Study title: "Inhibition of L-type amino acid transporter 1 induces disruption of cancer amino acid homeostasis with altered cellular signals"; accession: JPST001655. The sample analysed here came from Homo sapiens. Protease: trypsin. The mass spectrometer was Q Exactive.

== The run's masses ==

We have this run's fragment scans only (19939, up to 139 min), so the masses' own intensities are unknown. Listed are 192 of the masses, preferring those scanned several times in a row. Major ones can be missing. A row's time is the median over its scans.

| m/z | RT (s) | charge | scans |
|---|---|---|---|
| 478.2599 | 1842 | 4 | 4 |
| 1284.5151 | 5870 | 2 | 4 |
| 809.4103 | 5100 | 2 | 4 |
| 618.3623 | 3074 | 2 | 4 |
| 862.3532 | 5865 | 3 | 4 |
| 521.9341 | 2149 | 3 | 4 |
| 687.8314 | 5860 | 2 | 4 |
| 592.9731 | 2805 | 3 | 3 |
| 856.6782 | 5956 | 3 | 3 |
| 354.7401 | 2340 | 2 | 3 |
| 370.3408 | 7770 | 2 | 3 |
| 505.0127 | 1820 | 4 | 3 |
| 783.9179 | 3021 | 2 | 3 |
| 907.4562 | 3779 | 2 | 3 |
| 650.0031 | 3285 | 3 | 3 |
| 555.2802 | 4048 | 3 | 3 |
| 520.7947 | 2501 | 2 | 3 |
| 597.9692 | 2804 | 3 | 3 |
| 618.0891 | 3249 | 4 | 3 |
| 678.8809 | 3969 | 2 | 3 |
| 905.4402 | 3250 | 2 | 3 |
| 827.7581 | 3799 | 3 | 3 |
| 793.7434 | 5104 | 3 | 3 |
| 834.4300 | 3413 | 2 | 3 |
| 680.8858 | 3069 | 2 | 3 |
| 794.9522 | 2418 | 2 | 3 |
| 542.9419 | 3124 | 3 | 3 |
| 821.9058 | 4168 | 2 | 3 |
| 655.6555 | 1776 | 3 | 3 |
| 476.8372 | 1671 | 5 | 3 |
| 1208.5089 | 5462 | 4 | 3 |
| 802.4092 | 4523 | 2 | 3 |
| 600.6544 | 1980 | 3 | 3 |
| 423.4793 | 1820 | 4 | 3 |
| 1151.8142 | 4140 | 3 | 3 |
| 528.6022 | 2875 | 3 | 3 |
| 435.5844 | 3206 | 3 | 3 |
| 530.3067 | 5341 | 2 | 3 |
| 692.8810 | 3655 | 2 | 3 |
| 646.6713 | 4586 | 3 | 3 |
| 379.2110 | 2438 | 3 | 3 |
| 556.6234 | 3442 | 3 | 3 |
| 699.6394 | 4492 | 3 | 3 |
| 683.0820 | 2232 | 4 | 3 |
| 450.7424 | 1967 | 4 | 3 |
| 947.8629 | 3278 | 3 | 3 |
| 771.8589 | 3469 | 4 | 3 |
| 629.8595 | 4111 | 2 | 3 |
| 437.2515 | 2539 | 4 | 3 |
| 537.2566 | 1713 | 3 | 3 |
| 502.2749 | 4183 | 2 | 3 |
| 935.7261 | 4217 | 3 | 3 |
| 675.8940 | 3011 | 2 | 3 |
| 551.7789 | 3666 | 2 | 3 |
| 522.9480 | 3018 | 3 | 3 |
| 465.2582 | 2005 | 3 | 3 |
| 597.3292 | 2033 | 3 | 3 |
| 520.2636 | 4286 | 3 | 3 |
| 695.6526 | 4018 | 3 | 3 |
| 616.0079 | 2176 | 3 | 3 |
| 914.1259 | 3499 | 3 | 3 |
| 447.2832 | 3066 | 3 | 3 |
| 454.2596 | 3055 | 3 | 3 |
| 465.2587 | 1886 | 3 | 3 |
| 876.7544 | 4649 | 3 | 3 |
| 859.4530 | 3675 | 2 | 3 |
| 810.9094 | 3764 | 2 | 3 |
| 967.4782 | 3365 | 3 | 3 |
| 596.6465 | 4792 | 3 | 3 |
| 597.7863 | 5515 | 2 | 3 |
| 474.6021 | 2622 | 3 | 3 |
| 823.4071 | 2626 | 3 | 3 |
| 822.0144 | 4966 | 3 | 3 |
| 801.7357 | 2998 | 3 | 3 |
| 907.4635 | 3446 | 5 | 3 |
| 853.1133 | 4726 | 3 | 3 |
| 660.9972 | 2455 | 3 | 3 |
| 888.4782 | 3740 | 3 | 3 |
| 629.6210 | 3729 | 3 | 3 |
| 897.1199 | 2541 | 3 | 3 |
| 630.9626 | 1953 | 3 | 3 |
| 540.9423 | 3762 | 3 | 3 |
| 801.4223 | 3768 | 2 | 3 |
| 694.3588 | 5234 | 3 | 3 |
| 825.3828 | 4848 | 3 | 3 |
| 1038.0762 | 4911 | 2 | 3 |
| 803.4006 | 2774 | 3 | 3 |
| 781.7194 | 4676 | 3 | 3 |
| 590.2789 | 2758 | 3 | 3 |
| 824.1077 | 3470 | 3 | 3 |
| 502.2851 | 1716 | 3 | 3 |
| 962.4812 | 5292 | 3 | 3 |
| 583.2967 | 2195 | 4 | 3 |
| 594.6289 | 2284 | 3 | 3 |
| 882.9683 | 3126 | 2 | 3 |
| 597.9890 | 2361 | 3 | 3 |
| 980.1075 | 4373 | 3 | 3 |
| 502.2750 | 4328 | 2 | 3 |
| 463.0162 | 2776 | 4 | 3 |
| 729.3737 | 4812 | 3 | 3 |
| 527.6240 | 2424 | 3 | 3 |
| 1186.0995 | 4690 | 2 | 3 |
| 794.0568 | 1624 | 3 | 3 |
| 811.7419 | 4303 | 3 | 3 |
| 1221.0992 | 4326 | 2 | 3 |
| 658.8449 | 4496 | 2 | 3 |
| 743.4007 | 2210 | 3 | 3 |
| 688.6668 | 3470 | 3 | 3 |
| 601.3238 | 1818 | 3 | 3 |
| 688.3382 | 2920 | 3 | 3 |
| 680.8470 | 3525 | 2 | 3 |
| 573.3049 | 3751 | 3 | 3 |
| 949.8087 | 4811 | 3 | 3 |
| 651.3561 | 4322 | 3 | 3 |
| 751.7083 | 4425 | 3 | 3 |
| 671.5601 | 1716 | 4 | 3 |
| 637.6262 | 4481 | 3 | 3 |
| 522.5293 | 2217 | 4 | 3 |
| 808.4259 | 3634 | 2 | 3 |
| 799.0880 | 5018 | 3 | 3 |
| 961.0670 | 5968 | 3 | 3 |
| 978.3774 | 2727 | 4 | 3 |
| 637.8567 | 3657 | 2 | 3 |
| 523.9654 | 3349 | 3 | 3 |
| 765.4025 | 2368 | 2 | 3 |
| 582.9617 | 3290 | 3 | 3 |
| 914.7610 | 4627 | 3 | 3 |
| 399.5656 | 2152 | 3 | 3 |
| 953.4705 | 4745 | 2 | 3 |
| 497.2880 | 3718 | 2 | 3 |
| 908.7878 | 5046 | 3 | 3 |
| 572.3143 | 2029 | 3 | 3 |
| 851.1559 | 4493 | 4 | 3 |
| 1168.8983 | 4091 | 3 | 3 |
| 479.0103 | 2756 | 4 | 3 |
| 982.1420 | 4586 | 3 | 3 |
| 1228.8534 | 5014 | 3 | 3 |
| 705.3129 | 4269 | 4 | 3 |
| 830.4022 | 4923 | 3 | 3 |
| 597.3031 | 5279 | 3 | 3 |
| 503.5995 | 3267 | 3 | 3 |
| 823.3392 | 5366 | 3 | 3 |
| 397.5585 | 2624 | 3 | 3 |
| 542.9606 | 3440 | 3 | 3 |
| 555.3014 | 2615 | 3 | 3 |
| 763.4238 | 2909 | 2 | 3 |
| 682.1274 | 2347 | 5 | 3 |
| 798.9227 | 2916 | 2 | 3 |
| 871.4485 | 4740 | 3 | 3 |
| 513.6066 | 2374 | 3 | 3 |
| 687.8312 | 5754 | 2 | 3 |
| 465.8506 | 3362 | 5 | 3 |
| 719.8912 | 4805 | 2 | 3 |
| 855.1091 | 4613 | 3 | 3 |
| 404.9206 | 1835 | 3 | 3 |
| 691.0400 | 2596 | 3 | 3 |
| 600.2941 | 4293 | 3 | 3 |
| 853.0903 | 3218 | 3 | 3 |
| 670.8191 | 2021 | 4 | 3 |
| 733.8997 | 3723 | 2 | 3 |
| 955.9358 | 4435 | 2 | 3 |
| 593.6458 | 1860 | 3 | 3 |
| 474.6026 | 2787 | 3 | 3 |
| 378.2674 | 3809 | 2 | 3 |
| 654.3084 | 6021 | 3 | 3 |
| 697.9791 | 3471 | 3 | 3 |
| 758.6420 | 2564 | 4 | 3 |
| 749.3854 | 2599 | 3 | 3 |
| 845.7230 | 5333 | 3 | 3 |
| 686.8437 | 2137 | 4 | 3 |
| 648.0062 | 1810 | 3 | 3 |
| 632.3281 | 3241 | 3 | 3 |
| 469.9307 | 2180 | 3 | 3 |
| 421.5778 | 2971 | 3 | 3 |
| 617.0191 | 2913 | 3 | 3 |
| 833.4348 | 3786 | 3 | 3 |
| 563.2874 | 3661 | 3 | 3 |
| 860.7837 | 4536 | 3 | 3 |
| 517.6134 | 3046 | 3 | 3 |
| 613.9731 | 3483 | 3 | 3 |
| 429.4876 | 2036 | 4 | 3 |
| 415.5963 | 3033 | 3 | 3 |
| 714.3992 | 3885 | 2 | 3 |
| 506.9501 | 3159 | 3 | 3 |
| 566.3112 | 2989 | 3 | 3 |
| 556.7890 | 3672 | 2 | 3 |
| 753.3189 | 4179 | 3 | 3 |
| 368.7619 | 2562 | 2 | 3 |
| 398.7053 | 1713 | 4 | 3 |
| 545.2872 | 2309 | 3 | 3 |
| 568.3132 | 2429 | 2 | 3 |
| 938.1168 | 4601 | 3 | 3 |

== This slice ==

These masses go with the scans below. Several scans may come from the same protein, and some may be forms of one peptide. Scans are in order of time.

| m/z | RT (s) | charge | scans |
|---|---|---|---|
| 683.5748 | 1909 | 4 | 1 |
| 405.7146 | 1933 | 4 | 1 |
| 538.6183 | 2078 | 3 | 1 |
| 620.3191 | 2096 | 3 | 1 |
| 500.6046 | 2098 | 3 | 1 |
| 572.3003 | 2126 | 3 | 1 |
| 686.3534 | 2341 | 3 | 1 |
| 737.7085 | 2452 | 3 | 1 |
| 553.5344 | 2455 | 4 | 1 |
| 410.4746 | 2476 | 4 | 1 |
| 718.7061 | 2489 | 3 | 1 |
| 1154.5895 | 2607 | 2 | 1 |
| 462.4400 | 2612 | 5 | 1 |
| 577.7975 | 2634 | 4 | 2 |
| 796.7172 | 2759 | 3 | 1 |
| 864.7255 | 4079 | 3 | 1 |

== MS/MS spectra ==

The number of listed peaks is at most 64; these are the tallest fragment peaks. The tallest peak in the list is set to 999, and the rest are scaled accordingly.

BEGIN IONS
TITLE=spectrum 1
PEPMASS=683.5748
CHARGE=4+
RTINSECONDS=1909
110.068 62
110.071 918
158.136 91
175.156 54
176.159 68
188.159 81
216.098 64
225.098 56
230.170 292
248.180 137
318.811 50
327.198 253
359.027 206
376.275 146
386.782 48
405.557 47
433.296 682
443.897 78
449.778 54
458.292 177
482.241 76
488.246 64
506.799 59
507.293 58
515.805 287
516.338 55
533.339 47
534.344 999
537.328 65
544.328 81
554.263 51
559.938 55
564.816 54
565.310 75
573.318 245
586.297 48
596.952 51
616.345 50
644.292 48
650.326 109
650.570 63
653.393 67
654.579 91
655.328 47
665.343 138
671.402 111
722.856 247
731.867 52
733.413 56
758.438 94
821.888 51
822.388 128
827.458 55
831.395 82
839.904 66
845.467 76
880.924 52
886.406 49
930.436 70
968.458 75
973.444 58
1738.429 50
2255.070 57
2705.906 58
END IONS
What it could be:
1. (tmt)-GRK(tmt)DDDS(ph)DDESQSSHTGK(tmt) (90%)
From: E3 UFM1-protein ligase 1 (UFL1, O94874)
What each peak is: 534.344 (y3), 110.071 (imm(H)), 433.296 (y2), 230.170 (tag ion), 515.805 (b5++), 327.198 (y4-H2O++), 722.856 (b9-H3PO4++), 573.318 (b6++), 458.292 (b4++), 376.275 (y1), 665.343 (b8-H3PO4++), 671.402 (y4), 758.438 (y5), 845.467 (y6), 653.393 (y4-H2O), 216.098 (internal SQ), 506.799 (b5-H2O++), 507.293 (b5-NH3++), 225.098 (internal SH), 827.458 (y6-H2O), 516.338 (y3-H2O), 449.778 (b4-NH3++), 586.297 (y9-H2O++)

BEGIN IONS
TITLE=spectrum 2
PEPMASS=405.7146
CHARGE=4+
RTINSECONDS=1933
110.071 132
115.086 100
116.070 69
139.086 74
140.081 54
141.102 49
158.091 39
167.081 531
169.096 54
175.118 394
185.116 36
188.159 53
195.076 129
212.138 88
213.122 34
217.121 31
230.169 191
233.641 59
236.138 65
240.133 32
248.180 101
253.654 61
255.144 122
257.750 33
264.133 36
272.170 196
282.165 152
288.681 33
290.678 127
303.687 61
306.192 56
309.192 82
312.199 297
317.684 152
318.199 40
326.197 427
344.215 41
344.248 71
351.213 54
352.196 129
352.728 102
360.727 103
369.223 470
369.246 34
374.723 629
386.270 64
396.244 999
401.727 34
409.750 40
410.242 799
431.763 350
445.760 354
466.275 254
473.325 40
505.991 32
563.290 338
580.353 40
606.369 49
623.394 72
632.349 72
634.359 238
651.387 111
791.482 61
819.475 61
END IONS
What it could be:
1. (tmt)-RHGAPAAPS(ph)PPPR (99%)
From: TBC1 domain family member 10B (TBC1D10B, Q4KMP7)
What each peak is: 410.242 (b6++), 374.723 (b5++), 369.223 (y3), 326.197 (b4++), 175.118 (y1), 445.760 (b7++), 466.275 (y4), 634.359 (b4-NH3), 272.170 (y2), 230.169 (tag ion), 282.165 (b3-NH3++), 317.684 (b4-NH3++), 110.071 (imm(H)), 352.196 (y3-NH3), 290.678 (b3++), 255.144 (y2-NH3), 651.387 (b4), 623.394 (a4), 632.349 (y6-H3PO4), 386.270 (b1), 253.654 (b2-NH3++), 819.475 (b6), 791.482 (a6), 233.641 (y4++), 351.213 (y3-H2O), 169.096 (internal AP), 141.102 (internal AP-CO), 580.353 (b3), 158.091 (y1-NH3), 185.116 (y3++), 401.727 (b6-NH3++), 240.133 (internal APA)

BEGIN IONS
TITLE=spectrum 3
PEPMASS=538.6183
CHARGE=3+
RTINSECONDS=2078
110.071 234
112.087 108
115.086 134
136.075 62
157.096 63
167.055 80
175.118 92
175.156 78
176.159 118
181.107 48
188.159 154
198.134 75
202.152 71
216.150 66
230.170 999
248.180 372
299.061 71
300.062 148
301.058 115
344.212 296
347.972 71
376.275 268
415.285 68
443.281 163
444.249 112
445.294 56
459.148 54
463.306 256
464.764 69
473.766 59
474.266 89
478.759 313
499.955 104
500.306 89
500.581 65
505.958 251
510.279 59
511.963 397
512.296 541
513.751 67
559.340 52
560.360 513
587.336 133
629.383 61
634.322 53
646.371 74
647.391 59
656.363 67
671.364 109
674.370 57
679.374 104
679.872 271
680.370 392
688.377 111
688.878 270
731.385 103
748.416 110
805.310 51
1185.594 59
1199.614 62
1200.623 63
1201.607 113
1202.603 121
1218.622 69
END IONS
What it could be:
1. (tmt)-NVGSSGRS(ph)PSK(tmt) (98%)
From: Protein transport protein Sec61 subunit beta (SEC61B, P60468)
What each peak is: 230.170 (tag ion), 560.360 (y3), 478.759 (b8-H3PO4++), 344.212 (b1), 376.275 (y1), 463.306 (y2), 505.958 (precursor-H3PO4+++), 443.281 (b2), 587.336 (b4), 444.249 (b7++), 112.087 (imm(R-NH3)), 731.385 (b6), 500.306 (b3), 646.371 (a5), 415.285 (a2), 656.363 (b5-H2O), 629.383 (y4-H3PO4), 674.370 (b5), 445.294 (y2-H2O), 559.340 (a4)

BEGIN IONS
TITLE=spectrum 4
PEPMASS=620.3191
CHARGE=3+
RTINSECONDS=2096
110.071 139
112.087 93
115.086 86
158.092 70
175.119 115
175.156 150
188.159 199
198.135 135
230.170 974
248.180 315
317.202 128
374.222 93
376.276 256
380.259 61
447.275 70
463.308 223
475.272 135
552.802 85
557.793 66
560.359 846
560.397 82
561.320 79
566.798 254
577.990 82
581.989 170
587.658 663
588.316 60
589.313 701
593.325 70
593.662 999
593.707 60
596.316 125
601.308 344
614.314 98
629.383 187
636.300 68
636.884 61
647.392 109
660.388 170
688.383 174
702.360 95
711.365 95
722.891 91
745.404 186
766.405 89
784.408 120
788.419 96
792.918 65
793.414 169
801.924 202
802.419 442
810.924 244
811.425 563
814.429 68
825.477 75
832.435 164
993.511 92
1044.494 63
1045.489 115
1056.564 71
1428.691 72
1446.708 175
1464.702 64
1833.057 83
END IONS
Compared with scan 3, the neutral mass is about 245.10 Da heavier. The peaks in common include that scan's y1, y2 and y3. Shifted by that mass, divided by the ion's charge: that scan's b1 to 589.313 (b4 here), b2 to 688.383 (b5 here), b3 to 745.404 (b6 here), b4 to 832.435 (b7 here), b7++ to 566.798 (b10++ here).
What it could be:
1. (tmt)-SGTNVGSSGRS(ph)PSK(tmt) (65%)
2. (tmt)-SGTNVGSS(ph)GRSPSK(tmt) (30%)
From: Protein transport protein Sec61 subunit beta (SEC61B, P60468)
What each peak is, taking the likeliest candidate: 230.170 (tag ion), 560.359 (y3), 589.313 (b4), 587.658 (precursor-H3PO4+++), 601.308 (b11-H3PO4++), 376.276 (y1), 566.798 (b10++), 463.308 (y2), 629.383 (y4-H3PO4), 745.404 (b6), 688.383 (b5), 660.388 (a5), 832.435 (b7), 475.272 (b3), 317.202 (b1), 614.314 (precursor-H2O+++), 374.222 (b2), 112.087 (imm(R-NH3)), 722.891 (y13-H3PO4++), 561.320 (a4), 447.275 (a3), 814.429 (b7-H2O), 557.793 (b10-H2O++)

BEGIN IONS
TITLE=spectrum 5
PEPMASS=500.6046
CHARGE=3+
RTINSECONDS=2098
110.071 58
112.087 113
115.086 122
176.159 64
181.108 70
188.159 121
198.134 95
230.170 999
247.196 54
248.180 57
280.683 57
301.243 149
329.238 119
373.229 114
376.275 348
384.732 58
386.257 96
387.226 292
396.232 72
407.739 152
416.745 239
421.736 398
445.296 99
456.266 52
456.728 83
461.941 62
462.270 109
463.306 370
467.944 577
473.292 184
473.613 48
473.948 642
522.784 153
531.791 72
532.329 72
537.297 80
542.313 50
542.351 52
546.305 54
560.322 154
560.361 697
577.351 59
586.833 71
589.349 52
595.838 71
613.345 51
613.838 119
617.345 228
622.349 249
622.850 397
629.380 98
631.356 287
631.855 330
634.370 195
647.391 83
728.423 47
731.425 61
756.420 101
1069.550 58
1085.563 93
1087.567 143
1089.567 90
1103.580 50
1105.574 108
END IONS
Compared with scan 3, this peptide measures about 114.04 Da lighter. The peaks in common include that scan's y1, y2 and y3. Moved by the same mass: scan 3's b2 to 329.238 (b1 here), b3 to 386.257 (b2 here), b4 to 473.292 (b3 here), b5 to 560.322 (b4 here), b6 to 617.345 (b5 here).
What it could be:
1. (tmt)-VGSSGRS(ph)PSK(tmt) (99%)
From: Protein transport protein Sec61 subunit beta (SEC61B, P60468)
What each peak is: 230.170 (tag ion), 560.361 (y3), 467.944 (precursor-H3PO4+++), 421.736 (b7-H3PO4++), 463.306 (y2), 376.275 (y1), 387.226 (b6++), 617.345 (b5), 473.292 (b3), 560.322 (b4), 301.243 (a1), 329.238 (b1), 112.087 (imm(R-NH3)), 756.420 (b6-NH3), 445.296 (a3), 629.380 (y4-H3PO4), 386.257 (b2), 537.297 (y9-H3PO4++), 532.329 (a4), 280.683 (y3++), 542.351 (y3-H2O), 589.349 (a5), 542.313 (b4-H2O)

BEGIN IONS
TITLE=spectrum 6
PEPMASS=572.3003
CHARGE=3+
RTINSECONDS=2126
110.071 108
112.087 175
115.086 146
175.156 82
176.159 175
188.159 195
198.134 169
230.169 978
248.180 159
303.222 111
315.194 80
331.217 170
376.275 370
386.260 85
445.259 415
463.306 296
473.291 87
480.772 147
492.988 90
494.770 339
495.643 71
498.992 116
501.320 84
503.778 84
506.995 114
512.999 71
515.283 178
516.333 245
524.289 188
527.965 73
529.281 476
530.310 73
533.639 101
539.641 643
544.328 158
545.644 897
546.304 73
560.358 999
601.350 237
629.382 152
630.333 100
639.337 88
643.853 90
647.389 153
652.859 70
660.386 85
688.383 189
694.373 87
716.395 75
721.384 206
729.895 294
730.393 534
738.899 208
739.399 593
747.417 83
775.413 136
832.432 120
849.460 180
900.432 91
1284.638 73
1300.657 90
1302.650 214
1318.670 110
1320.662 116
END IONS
Against scan 3, this peptide measures about 101.05 Da heavier. Shared peaks include that scan's y1, y2 and y3. Shifted by that mass: that scan's b1 to 445.259 (b2 here), b2 to 544.328 (b3 here), b3 to 601.350 (b4 here), b4 to 688.383 (b5 here), b5 to 775.413 (b6 here).
What it could be:
1. (tmt)-TNVGSSGRS(ph)PSK(tmt) (99%)
From: Protein transport protein Sec61 subunit beta (SEC61B, P60468)
What each peak is: 560.358 (y3), 230.169 (tag ion), 539.641 (precursor-H3PO4+++), 529.281 (b9-H3PO4++), 445.259 (b2), 376.275 (y1), 494.770 (b8++), 463.306 (y2), 516.333 (a3), 601.350 (b4), 688.383 (b5), 112.087 (imm(R-NH3)), 331.217 (b1), 544.328 (b3), 629.382 (y4-H3PO4), 775.413 (b6), 832.432 (b7), 303.222 (a1), 643.853 (y11-H3PO4++), 660.386 (a5), 747.417 (a6), 315.194 (y4-H3PO4++)

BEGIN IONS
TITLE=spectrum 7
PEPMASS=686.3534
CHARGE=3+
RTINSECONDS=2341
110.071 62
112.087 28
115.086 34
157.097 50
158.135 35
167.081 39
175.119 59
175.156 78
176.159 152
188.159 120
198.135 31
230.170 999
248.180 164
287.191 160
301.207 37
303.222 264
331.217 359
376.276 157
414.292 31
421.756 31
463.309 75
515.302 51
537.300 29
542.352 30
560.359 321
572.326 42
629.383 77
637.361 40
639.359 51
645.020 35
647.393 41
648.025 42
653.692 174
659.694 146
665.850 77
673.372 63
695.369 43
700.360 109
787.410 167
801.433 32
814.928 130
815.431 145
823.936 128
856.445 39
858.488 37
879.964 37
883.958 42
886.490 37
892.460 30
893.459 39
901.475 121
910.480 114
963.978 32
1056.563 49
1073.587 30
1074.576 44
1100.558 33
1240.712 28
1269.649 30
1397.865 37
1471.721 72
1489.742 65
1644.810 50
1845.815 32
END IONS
Compared with scan 6, the neutral mass is about 342.16 Da heavier. Recurring here: that scan's b1, y1, y2 and y3. Moved by the same mass, divided by the ion's charge: that scan's b2 to 787.410 (b6 here), b3 to 886.490 (b7 here), b8++ to 665.850 (b12++ here).
What it could be:
1. (tmt)-TPSGTNVGSSGRS(ph)PSK(tmt) (95%)
From: Protein transport protein Sec61 subunit beta (SEC61B, P60468)
What each peak is: 230.170 (tag ion), 331.217 (b1), 560.359 (y3), 303.222 (a1), 653.692 (precursor-H3PO4+++), 787.410 (b6), 376.276 (y1), 815.431 (y15-H3PO4++ iso1), 814.928 (y15-H3PO4++), 700.360 (b13-H3PO4++), 665.850 (b12++), 629.383 (y4-H3PO4), 463.309 (y2), 673.372 (b5), 515.302 (b3), 572.326 (b4), 858.488 (a7), 886.490 (b7), 421.756 (y6-H3PO4++), 1073.587 (y9-H3PO4), 542.352 (y3-H2O), 537.300 (y9-H3PO4++), 112.087 (imm(R-NH3))

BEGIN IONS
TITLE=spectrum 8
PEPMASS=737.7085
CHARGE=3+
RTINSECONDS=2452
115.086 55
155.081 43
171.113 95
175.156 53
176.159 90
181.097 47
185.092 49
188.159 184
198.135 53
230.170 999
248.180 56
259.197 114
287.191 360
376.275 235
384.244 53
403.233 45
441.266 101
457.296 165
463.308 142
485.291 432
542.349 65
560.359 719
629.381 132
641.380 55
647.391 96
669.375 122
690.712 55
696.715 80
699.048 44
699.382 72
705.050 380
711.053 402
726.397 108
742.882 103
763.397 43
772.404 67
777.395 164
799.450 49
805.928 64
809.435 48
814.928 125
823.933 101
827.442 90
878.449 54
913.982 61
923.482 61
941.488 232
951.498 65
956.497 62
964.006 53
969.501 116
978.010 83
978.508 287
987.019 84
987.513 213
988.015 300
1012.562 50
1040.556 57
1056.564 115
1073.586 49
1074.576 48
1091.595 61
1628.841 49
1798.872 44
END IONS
Relative to scan 7, the neutral mass is about 154.07 Da heavier. Shared peaks include scan 7's y1, y2 and y3. Moved by the same mass: scan 7's b1 to 485.291 (b3 here), b3 to 669.375 (b5 here), b4 to 726.397 (b6 here), b5 to 827.442 (b7 here), b6 to 941.488 (b8 here).
What it could be:
1. (tmt)-GPTPSGTNVGSSGRS(ph)PSK(tmt) (80%)
2. (tmt)-GPTPSGTNVGSS(ph)GRSPSK(tmt) (10%)
3. (tmt)-GPTPSGTNVGS(ph)SGRSPSK(tmt) (5%)
From: Protein transport protein Sec61 subunit beta (SEC61B, P60468)
What each peak is, taking the likeliest candidate: 230.170 (tag ion), 560.359 (y3), 485.291 (b3), 705.050 (precursor-H3PO4+++), 287.191 (b1), 376.275 (y1), 941.488 (b8), 457.296 (a3), 777.395 (b15-H3PO4++), 463.308 (y2), 629.381 (y4-H3PO4), 814.928 (y15-H3PO4++), 669.375 (b5), 259.197 (a1), 726.397 (b6), 742.882 (b14++), 827.442 (b7), 542.349 (y3-H2O), 913.982 (y17-H3PO4++), 923.482 (b8-H2O), 1040.556 (b9), 641.380 (a5), 384.244 (b2), 1012.562 (a9), 185.092 (internal PS), 1073.586 (y9-H3PO4), 1628.841 (y15-H3PO4), 799.450 (a7), 809.435 (b7-H2O)

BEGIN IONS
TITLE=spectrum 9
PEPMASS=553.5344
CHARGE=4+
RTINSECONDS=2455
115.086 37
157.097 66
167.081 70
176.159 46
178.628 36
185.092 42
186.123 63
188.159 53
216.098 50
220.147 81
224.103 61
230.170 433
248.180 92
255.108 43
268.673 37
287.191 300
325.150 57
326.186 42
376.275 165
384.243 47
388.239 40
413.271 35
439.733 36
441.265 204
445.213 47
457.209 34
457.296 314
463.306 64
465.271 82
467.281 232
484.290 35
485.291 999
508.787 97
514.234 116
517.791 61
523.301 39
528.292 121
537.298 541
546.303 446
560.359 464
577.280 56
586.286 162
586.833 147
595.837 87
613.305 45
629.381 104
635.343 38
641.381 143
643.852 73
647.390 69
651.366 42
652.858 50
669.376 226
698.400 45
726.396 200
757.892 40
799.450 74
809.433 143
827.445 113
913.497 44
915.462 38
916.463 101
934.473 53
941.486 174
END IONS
What it could be:
1. (tmt)-GPTPSGTNVGSS(ph)GRSPSK(tmt) (45%)
2. (tmt)-GPTPSGTNVGSSGRS(ph)PSK(tmt) (45%)
3. (tmt)-GPTPSGTNVGS(ph)SGRSPSK(tmt) (5%)
From: Protein transport protein Sec61 subunit beta (SEC61B, P60468)
What each peak is, taking the likeliest candidate: 485.291 (b3), 537.298 (y9-H3PO4++), 560.359 (y3), 230.170 (tag ion), 457.296 (a3), 287.191 (b1), 467.281 (b3-H2O), 669.376 (b5), 726.396 (b6), 941.486 (b8), 376.275 (y1), 586.286 (y9++), 586.833 (y10-H3PO4++), 809.433 (b7-H2O), 641.381 (a5), 827.445 (b7), 629.381 (y4-H2O), 508.787 (y8-H3PO4++), 465.271 (y7-H3PO4++), 799.450 (a7), 643.852 (y11-H3PO4++), 167.081 (internal PS-H2O), 647.390 (y4), 157.097 (internal VG), 463.306 (y2), 577.280 (y9-H2O++), 216.098 (internal TN), 384.243 (b2), 698.400 (a6), 913.497 (a8), 185.092 (internal PS), 651.366 (b5-H2O)

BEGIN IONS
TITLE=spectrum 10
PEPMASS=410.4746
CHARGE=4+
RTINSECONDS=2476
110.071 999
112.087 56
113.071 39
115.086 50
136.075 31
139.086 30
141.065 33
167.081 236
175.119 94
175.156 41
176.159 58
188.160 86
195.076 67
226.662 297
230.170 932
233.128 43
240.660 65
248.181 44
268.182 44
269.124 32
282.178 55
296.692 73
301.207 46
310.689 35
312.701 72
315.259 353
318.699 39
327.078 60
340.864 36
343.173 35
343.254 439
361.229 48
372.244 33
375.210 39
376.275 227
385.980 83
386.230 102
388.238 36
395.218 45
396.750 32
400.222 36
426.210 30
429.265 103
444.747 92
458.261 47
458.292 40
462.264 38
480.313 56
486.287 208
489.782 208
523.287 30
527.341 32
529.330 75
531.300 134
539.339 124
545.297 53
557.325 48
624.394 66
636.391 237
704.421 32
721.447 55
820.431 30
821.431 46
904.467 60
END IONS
What it could be:
1. (tmt)-AAGGAPS(ph)PPPPVRR (90%)
2. (tmt)-IHT(ph)GERPYK(tmt) (5%)
From: TBC1 domain family member 10B (TBC1D10B, Q4KMP7)
What each peak is, taking the likeliest candidate: 230.170 (tag ion), 486.287 (b4), 429.265 (b3), 386.230 (precursor-H3PO4++++ iso1), 175.119 (y1), 385.980 (precursor-H3PO4++++), 529.330 (a5), 312.701 (y5++), 624.394 (y5), 112.087 (imm(R-NH3)), 721.447 (y6), 557.325 (b5), 361.229 (y6++), 301.207 (b1), 458.292 (a4), 372.244 (b2), 527.341 (y4), 704.421 (y6-NH3)

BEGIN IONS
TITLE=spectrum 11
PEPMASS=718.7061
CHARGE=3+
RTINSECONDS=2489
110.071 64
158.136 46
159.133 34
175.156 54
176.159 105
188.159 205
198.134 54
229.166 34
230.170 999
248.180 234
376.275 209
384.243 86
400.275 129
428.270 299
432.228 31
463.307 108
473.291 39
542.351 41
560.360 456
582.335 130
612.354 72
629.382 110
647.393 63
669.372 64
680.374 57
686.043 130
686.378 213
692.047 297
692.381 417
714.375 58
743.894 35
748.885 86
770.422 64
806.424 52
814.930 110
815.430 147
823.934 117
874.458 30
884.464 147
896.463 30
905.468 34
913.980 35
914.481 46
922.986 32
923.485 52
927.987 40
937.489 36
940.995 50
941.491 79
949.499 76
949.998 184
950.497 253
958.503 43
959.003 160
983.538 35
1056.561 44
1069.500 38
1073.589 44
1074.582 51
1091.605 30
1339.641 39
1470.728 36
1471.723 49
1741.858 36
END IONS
Relative to scan 7, the neutral mass is about 97.06 Da heavier. Recurring here: that scan's y1, y2 and y3. Shifted by that mass: that scan's b1 to 428.270 (b2 here), b3 to 612.354 (b4 here), b4 to 669.372 (b5 here), b5 to 770.422 (b6 here), b6 to 884.464 (b7 here).
What it could be:
1. (tmt)-PTPSGTNVGSSGRS(ph)PSK(tmt) (85%)
2. (tmt)-PTPSGTNVGSS(ph)GRSPSK(tmt) (5%)
3. (tmt)-PTPSGTNVGS(ph)SGRSPSK(tmt) (5%)
From: Protein transport protein Sec61 subunit beta (SEC61B, P60468)
What each peak is, taking the likeliest candidate: 230.170 (tag ion), 560.360 (y3), 428.270 (b2), 686.378 (precursor-H3PO4+++ iso1), 376.275 (y1), 884.464 (b7), 815.430 (y15-H3PO4++ iso1), 686.043 (precursor-H3PO4+++), 400.275 (a2), 814.930 (y15-H3PO4++), 629.382 (y4-H3PO4), 463.307 (y2), 748.885 (b14-H3PO4++), 612.354 (b4), 770.422 (b6), 669.372 (b5), 714.375 (b13++), 1073.589 (y9-H3PO4), 542.351 (y3-H2O), 983.538 (b8)

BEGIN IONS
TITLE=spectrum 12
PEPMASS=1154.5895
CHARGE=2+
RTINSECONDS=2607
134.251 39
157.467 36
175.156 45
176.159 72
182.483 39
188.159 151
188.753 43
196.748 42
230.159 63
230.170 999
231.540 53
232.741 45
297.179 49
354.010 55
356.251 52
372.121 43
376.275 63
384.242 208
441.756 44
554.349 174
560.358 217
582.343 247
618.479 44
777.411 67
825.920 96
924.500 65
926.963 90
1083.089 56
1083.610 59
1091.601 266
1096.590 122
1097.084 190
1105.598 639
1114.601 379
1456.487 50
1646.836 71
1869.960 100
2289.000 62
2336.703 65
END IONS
What it could be:
1. (tmt)-PGPTPSGTNVGSSGRS(ph)PSK(tmt) (30%)
2. (tmt)-PGPTPS(ph)GTNVGSSGRSPSK(tmt) (30%)
3. (tmt)-PGPTPSGT(ph)NVGSSGRSPSK(tmt) (15%)
From: Protein transport protein Sec61 subunit beta (SEC61B, P60468), if the peptide is right
What each peak is, taking the likeliest candidate: 230.170 (tag ion), 1105.598 (precursor-H3PO4++), 582.343 (b4), 560.358 (y3), 384.242 (b2), 554.349 (a4), 825.920 (b16-H3PO4++), 924.500 (b8), 376.275 (y1), 356.251 (a2)

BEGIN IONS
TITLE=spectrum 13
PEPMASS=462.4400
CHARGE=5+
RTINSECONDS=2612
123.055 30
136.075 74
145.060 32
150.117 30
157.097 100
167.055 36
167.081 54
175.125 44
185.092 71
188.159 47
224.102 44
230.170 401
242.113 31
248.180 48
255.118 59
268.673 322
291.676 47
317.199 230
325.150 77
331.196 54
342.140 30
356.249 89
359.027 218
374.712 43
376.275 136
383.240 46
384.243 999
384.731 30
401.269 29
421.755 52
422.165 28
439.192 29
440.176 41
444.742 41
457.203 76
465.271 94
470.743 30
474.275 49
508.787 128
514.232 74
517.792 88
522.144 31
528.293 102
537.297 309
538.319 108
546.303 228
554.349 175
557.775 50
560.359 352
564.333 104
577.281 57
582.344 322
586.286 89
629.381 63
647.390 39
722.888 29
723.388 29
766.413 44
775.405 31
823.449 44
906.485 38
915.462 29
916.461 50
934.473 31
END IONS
Compared with scan 11, the neutral mass is about 154.07 Da heavier. Shared peaks include that scan's y1 and y3. Shifted by that mass: that scan's b2 to 582.344 (b4 here), b5 to 823.449 (b7 here).
What it could be:
1. (tmt)-PGPTPSGTNVGSSGRS(ph)PSK(tmt) (85%)
2. (tmt)-PGPTPSGTNVGSS(ph)GRSPSK(tmt) (5%)
3. (tmt)-PGPTPSGTNVGS(ph)SGRSPSK(tmt) (5%)
From: Protein transport protein Sec61 subunit beta (SEC61B, P60468)
What each peak is, taking the likeliest candidate: 384.243 (b2), 230.170 (tag ion), 560.359 (y3), 582.344 (b4), 537.297 (y9-H3PO4++), 554.349 (a4), 376.275 (y1), 508.787 (y8-H3PO4++), 564.333 (b4-H2O), 157.097 (internal VG), 465.271 (y7-H3PO4++), 586.286 (y9++), 356.249 (a2), 457.203 (internal PSGTN), 185.092 (internal PS), 629.381 (y4-H3PO4), 577.281 (y9-H2O++), 167.081 (internal PS-H2O), 421.755 (y6-H3PO4++), 557.775 (y8++), 823.449 (b7), 224.102 (internal PSG-H2O), 906.485 (b8-H2O), 145.060 (internal SG), 242.113 (internal PSG), 470.743 (y6++), 723.388 (y13-H3PO4++ iso1), 722.888 (y13-H3PO4++)

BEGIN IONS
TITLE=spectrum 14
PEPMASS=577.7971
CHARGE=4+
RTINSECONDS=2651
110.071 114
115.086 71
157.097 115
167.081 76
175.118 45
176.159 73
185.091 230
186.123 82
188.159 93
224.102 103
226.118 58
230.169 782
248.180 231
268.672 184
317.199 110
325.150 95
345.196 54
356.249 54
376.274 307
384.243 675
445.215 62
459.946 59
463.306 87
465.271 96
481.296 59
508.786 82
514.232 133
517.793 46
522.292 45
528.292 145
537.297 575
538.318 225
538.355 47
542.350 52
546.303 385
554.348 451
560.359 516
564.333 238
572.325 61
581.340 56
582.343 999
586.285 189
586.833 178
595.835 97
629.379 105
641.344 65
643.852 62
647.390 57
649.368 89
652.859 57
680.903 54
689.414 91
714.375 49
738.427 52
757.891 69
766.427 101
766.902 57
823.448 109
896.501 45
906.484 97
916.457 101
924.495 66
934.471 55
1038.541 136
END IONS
The same neutral mass as scan 13, at another charge. Shared peaks include that scan's b2, b4, b7, y1, y3 and y9++.
What it could be:
1. (tmt)-PGPTPSGTNVGSSGRS(ph)PSK(tmt) (60%)
2. (tmt)-PGPTPSGTNVGSS(ph)GRSPSK(tmt) (30%)
3. (tmt)-PGPTPSGTNVGS(ph)SGRSPSK(tmt) (5%)
From: Protein transport protein Sec61 subunit beta (SEC61B, P60468)
What each peak is, taking the likeliest candidate: 582.343 (b4), 230.169 (tag ion), 384.243 (b2), 537.297 (y9-H3PO4++), 560.359 (y3), 554.348 (a4), 376.274 (y1), 564.333 (b4-H2O), 185.091 (internal PS), 586.285 (y9++), 586.833 (y10-H3PO4++), 1038.541 (b9), 157.097 (internal VG), 823.448 (b7), 629.379 (y4-H3PO4), 766.427 (b6), 906.484 (b8-H2O), 465.271 (y7-H3PO4++), 463.306 (y2), 508.786 (y8-H3PO4++), 167.081 (internal PS-H2O), 924.495 (b8), 643.852 (y11-H3PO4++), 481.296 (b3), 356.249 (a2), 738.427 (a6), 542.350 (y3-H2O), 896.501 (a8)

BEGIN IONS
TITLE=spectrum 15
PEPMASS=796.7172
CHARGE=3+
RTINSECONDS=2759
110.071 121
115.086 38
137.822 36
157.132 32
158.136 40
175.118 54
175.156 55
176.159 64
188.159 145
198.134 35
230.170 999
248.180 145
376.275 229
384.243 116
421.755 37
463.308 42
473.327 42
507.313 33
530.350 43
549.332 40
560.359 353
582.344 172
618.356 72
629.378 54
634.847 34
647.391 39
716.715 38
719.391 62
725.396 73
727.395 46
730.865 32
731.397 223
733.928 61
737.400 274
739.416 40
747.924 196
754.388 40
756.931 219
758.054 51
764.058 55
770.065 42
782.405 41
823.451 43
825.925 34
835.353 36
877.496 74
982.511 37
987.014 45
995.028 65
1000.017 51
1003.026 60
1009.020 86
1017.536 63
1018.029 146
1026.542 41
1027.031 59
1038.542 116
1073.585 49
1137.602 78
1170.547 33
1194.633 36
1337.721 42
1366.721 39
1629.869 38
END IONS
Against scan 13, the neutral mass is about 79.97 Da heavier. The peaks in common include that scan's b2, b4, b7, y1 and y3.
What it could be:
1. (tmt)-PGPTPSGTNVGSS(ph)GRS(ph)PSK(tmt) (65%)
2. (tmt)-PGPTPSGTNVGS(ph)SGRS(ph)PSK(tmt) (30%)
From: Protein transport protein Sec61 subunit beta (SEC61B, P60468)
What each peak is, taking the likeliest candidate: 230.170 (tag ion), 560.359 (y3), 376.275 (y1), 582.344 (b4), 384.243 (b2), 1038.542 (b9), 1137.602 (b10), 764.058 (precursor-H3PO4+++), 629.378 (y4-H3PO4), 823.451 (b7), 463.308 (y2), 782.405 (b15-H3PO4++), 421.755 (y6-H3PO4++), 1194.633 (b11)

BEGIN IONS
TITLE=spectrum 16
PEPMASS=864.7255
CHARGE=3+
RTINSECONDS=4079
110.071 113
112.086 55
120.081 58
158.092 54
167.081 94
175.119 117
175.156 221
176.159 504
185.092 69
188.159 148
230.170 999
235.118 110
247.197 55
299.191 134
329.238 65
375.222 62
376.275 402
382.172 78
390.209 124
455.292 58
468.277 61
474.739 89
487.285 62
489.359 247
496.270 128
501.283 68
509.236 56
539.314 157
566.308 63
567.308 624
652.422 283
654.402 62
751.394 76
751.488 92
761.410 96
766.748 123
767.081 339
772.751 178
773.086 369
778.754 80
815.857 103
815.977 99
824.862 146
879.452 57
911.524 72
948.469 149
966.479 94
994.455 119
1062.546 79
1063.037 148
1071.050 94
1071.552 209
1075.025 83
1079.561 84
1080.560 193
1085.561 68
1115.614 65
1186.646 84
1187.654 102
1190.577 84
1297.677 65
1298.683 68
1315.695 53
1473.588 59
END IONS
What it could be:
1. (tmt)-S(ph)RS(ph)RS(ph)PHEAGFC(cam)VYLK(tmt) (95%)
From: RNA-binding protein 12 (RBM12, Q9NTZ6)
What each peak is: 230.170 (tag ion), 376.275 (y1), 652.422 (y3), 489.359 (y2), 110.071 (imm(H)), 1187.654 (y8 iso1), 751.488 (y4), 1186.646 (y8), 911.524 (y5), 1298.683 (y9-H2O iso1), 1115.614 (y7), 1297.677 (y9-H2O), 455.292 (b2-H3PO4), 120.081 (imm(F)), 112.086 (imm(R-NH3)), 1315.695 (y9)

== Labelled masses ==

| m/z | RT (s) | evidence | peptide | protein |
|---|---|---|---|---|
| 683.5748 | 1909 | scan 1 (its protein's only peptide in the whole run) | (tmt)-GRK(tmt)DDDS(ph)DDESQSSHTGK(tmt) | UFL1 (rests on one peptide) |
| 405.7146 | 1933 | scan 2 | (tmt)-RHGAPAAPS(ph)PPPR | TBC1D10B |
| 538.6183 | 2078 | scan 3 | (tmt)-NVGSSGRS(ph)PSK(tmt) | SEC61B |
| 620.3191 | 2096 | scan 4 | (tmt)-SGTNVGSSGRS(ph)PSK(tmt) (site uncertain) | SEC61B |
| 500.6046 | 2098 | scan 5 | (tmt)-VGSSGRS(ph)PSK(tmt) | SEC61B |
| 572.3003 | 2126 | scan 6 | (tmt)-TNVGSSGRS(ph)PSK(tmt) | SEC61B |
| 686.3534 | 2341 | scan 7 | (tmt)-TPSGTNVGSSGRS(ph)PSK(tmt) | SEC61B |
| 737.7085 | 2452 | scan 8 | (tmt)-GPTPSGTNVGSSGRS(ph)PSK(tmt) (site uncertain) | SEC61B |
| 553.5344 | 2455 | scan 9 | (tmt)-GPTPSGTNVGSS(ph)GRSPSK(tmt) (site uncertain) | SEC61B |
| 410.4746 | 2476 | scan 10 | (tmt)-AAGGAPS(ph)PPPPVRR | TBC1D10B |
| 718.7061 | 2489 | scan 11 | (tmt)-PTPSGTNVGSSGRS(ph)PSK(tmt) (site uncertain) | SEC61B |
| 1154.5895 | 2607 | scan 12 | (tmt)-PGPTPSGTNVGSSGRS(ph)PSK(tmt) (only a guess) | SEC61B, if the peptide is right |
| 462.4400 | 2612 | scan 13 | (tmt)-PGPTPSGTNVGSSGRS(ph)PSK(tmt) (site uncertain) | SEC61B |
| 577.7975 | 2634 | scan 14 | (tmt)-PGPTPSGTNVGSSGRS(ph)PSK(tmt) (site uncertain) | SEC61B |
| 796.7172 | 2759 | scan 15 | (tmt)-PGPTPSGTNVGSS(ph)GRS(ph)PSK(tmt) (site uncertain) | SEC61B |
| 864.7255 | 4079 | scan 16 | (tmt)-S(ph)RS(ph)RS(ph)PHEAGFC(cam)VYLK(tmt) | RBM12 |

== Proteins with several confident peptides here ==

- Scans 2 and 10: 2 peptides of TBC1 domain family member 10B (TBC1D10B, Q4KMP7). These scans cover residues 14-26 and 672-685 of its 808 residues.
- Scans 3, 4, 5, 6, 7, 8, 9, 11, 13, 14 and 15: 8 peptides of Protein transport protein Sec61 subunit beta (SEC61B, P60468). These scans cover residues 2-20 of its 96 residues. Scan 12 may belong here too.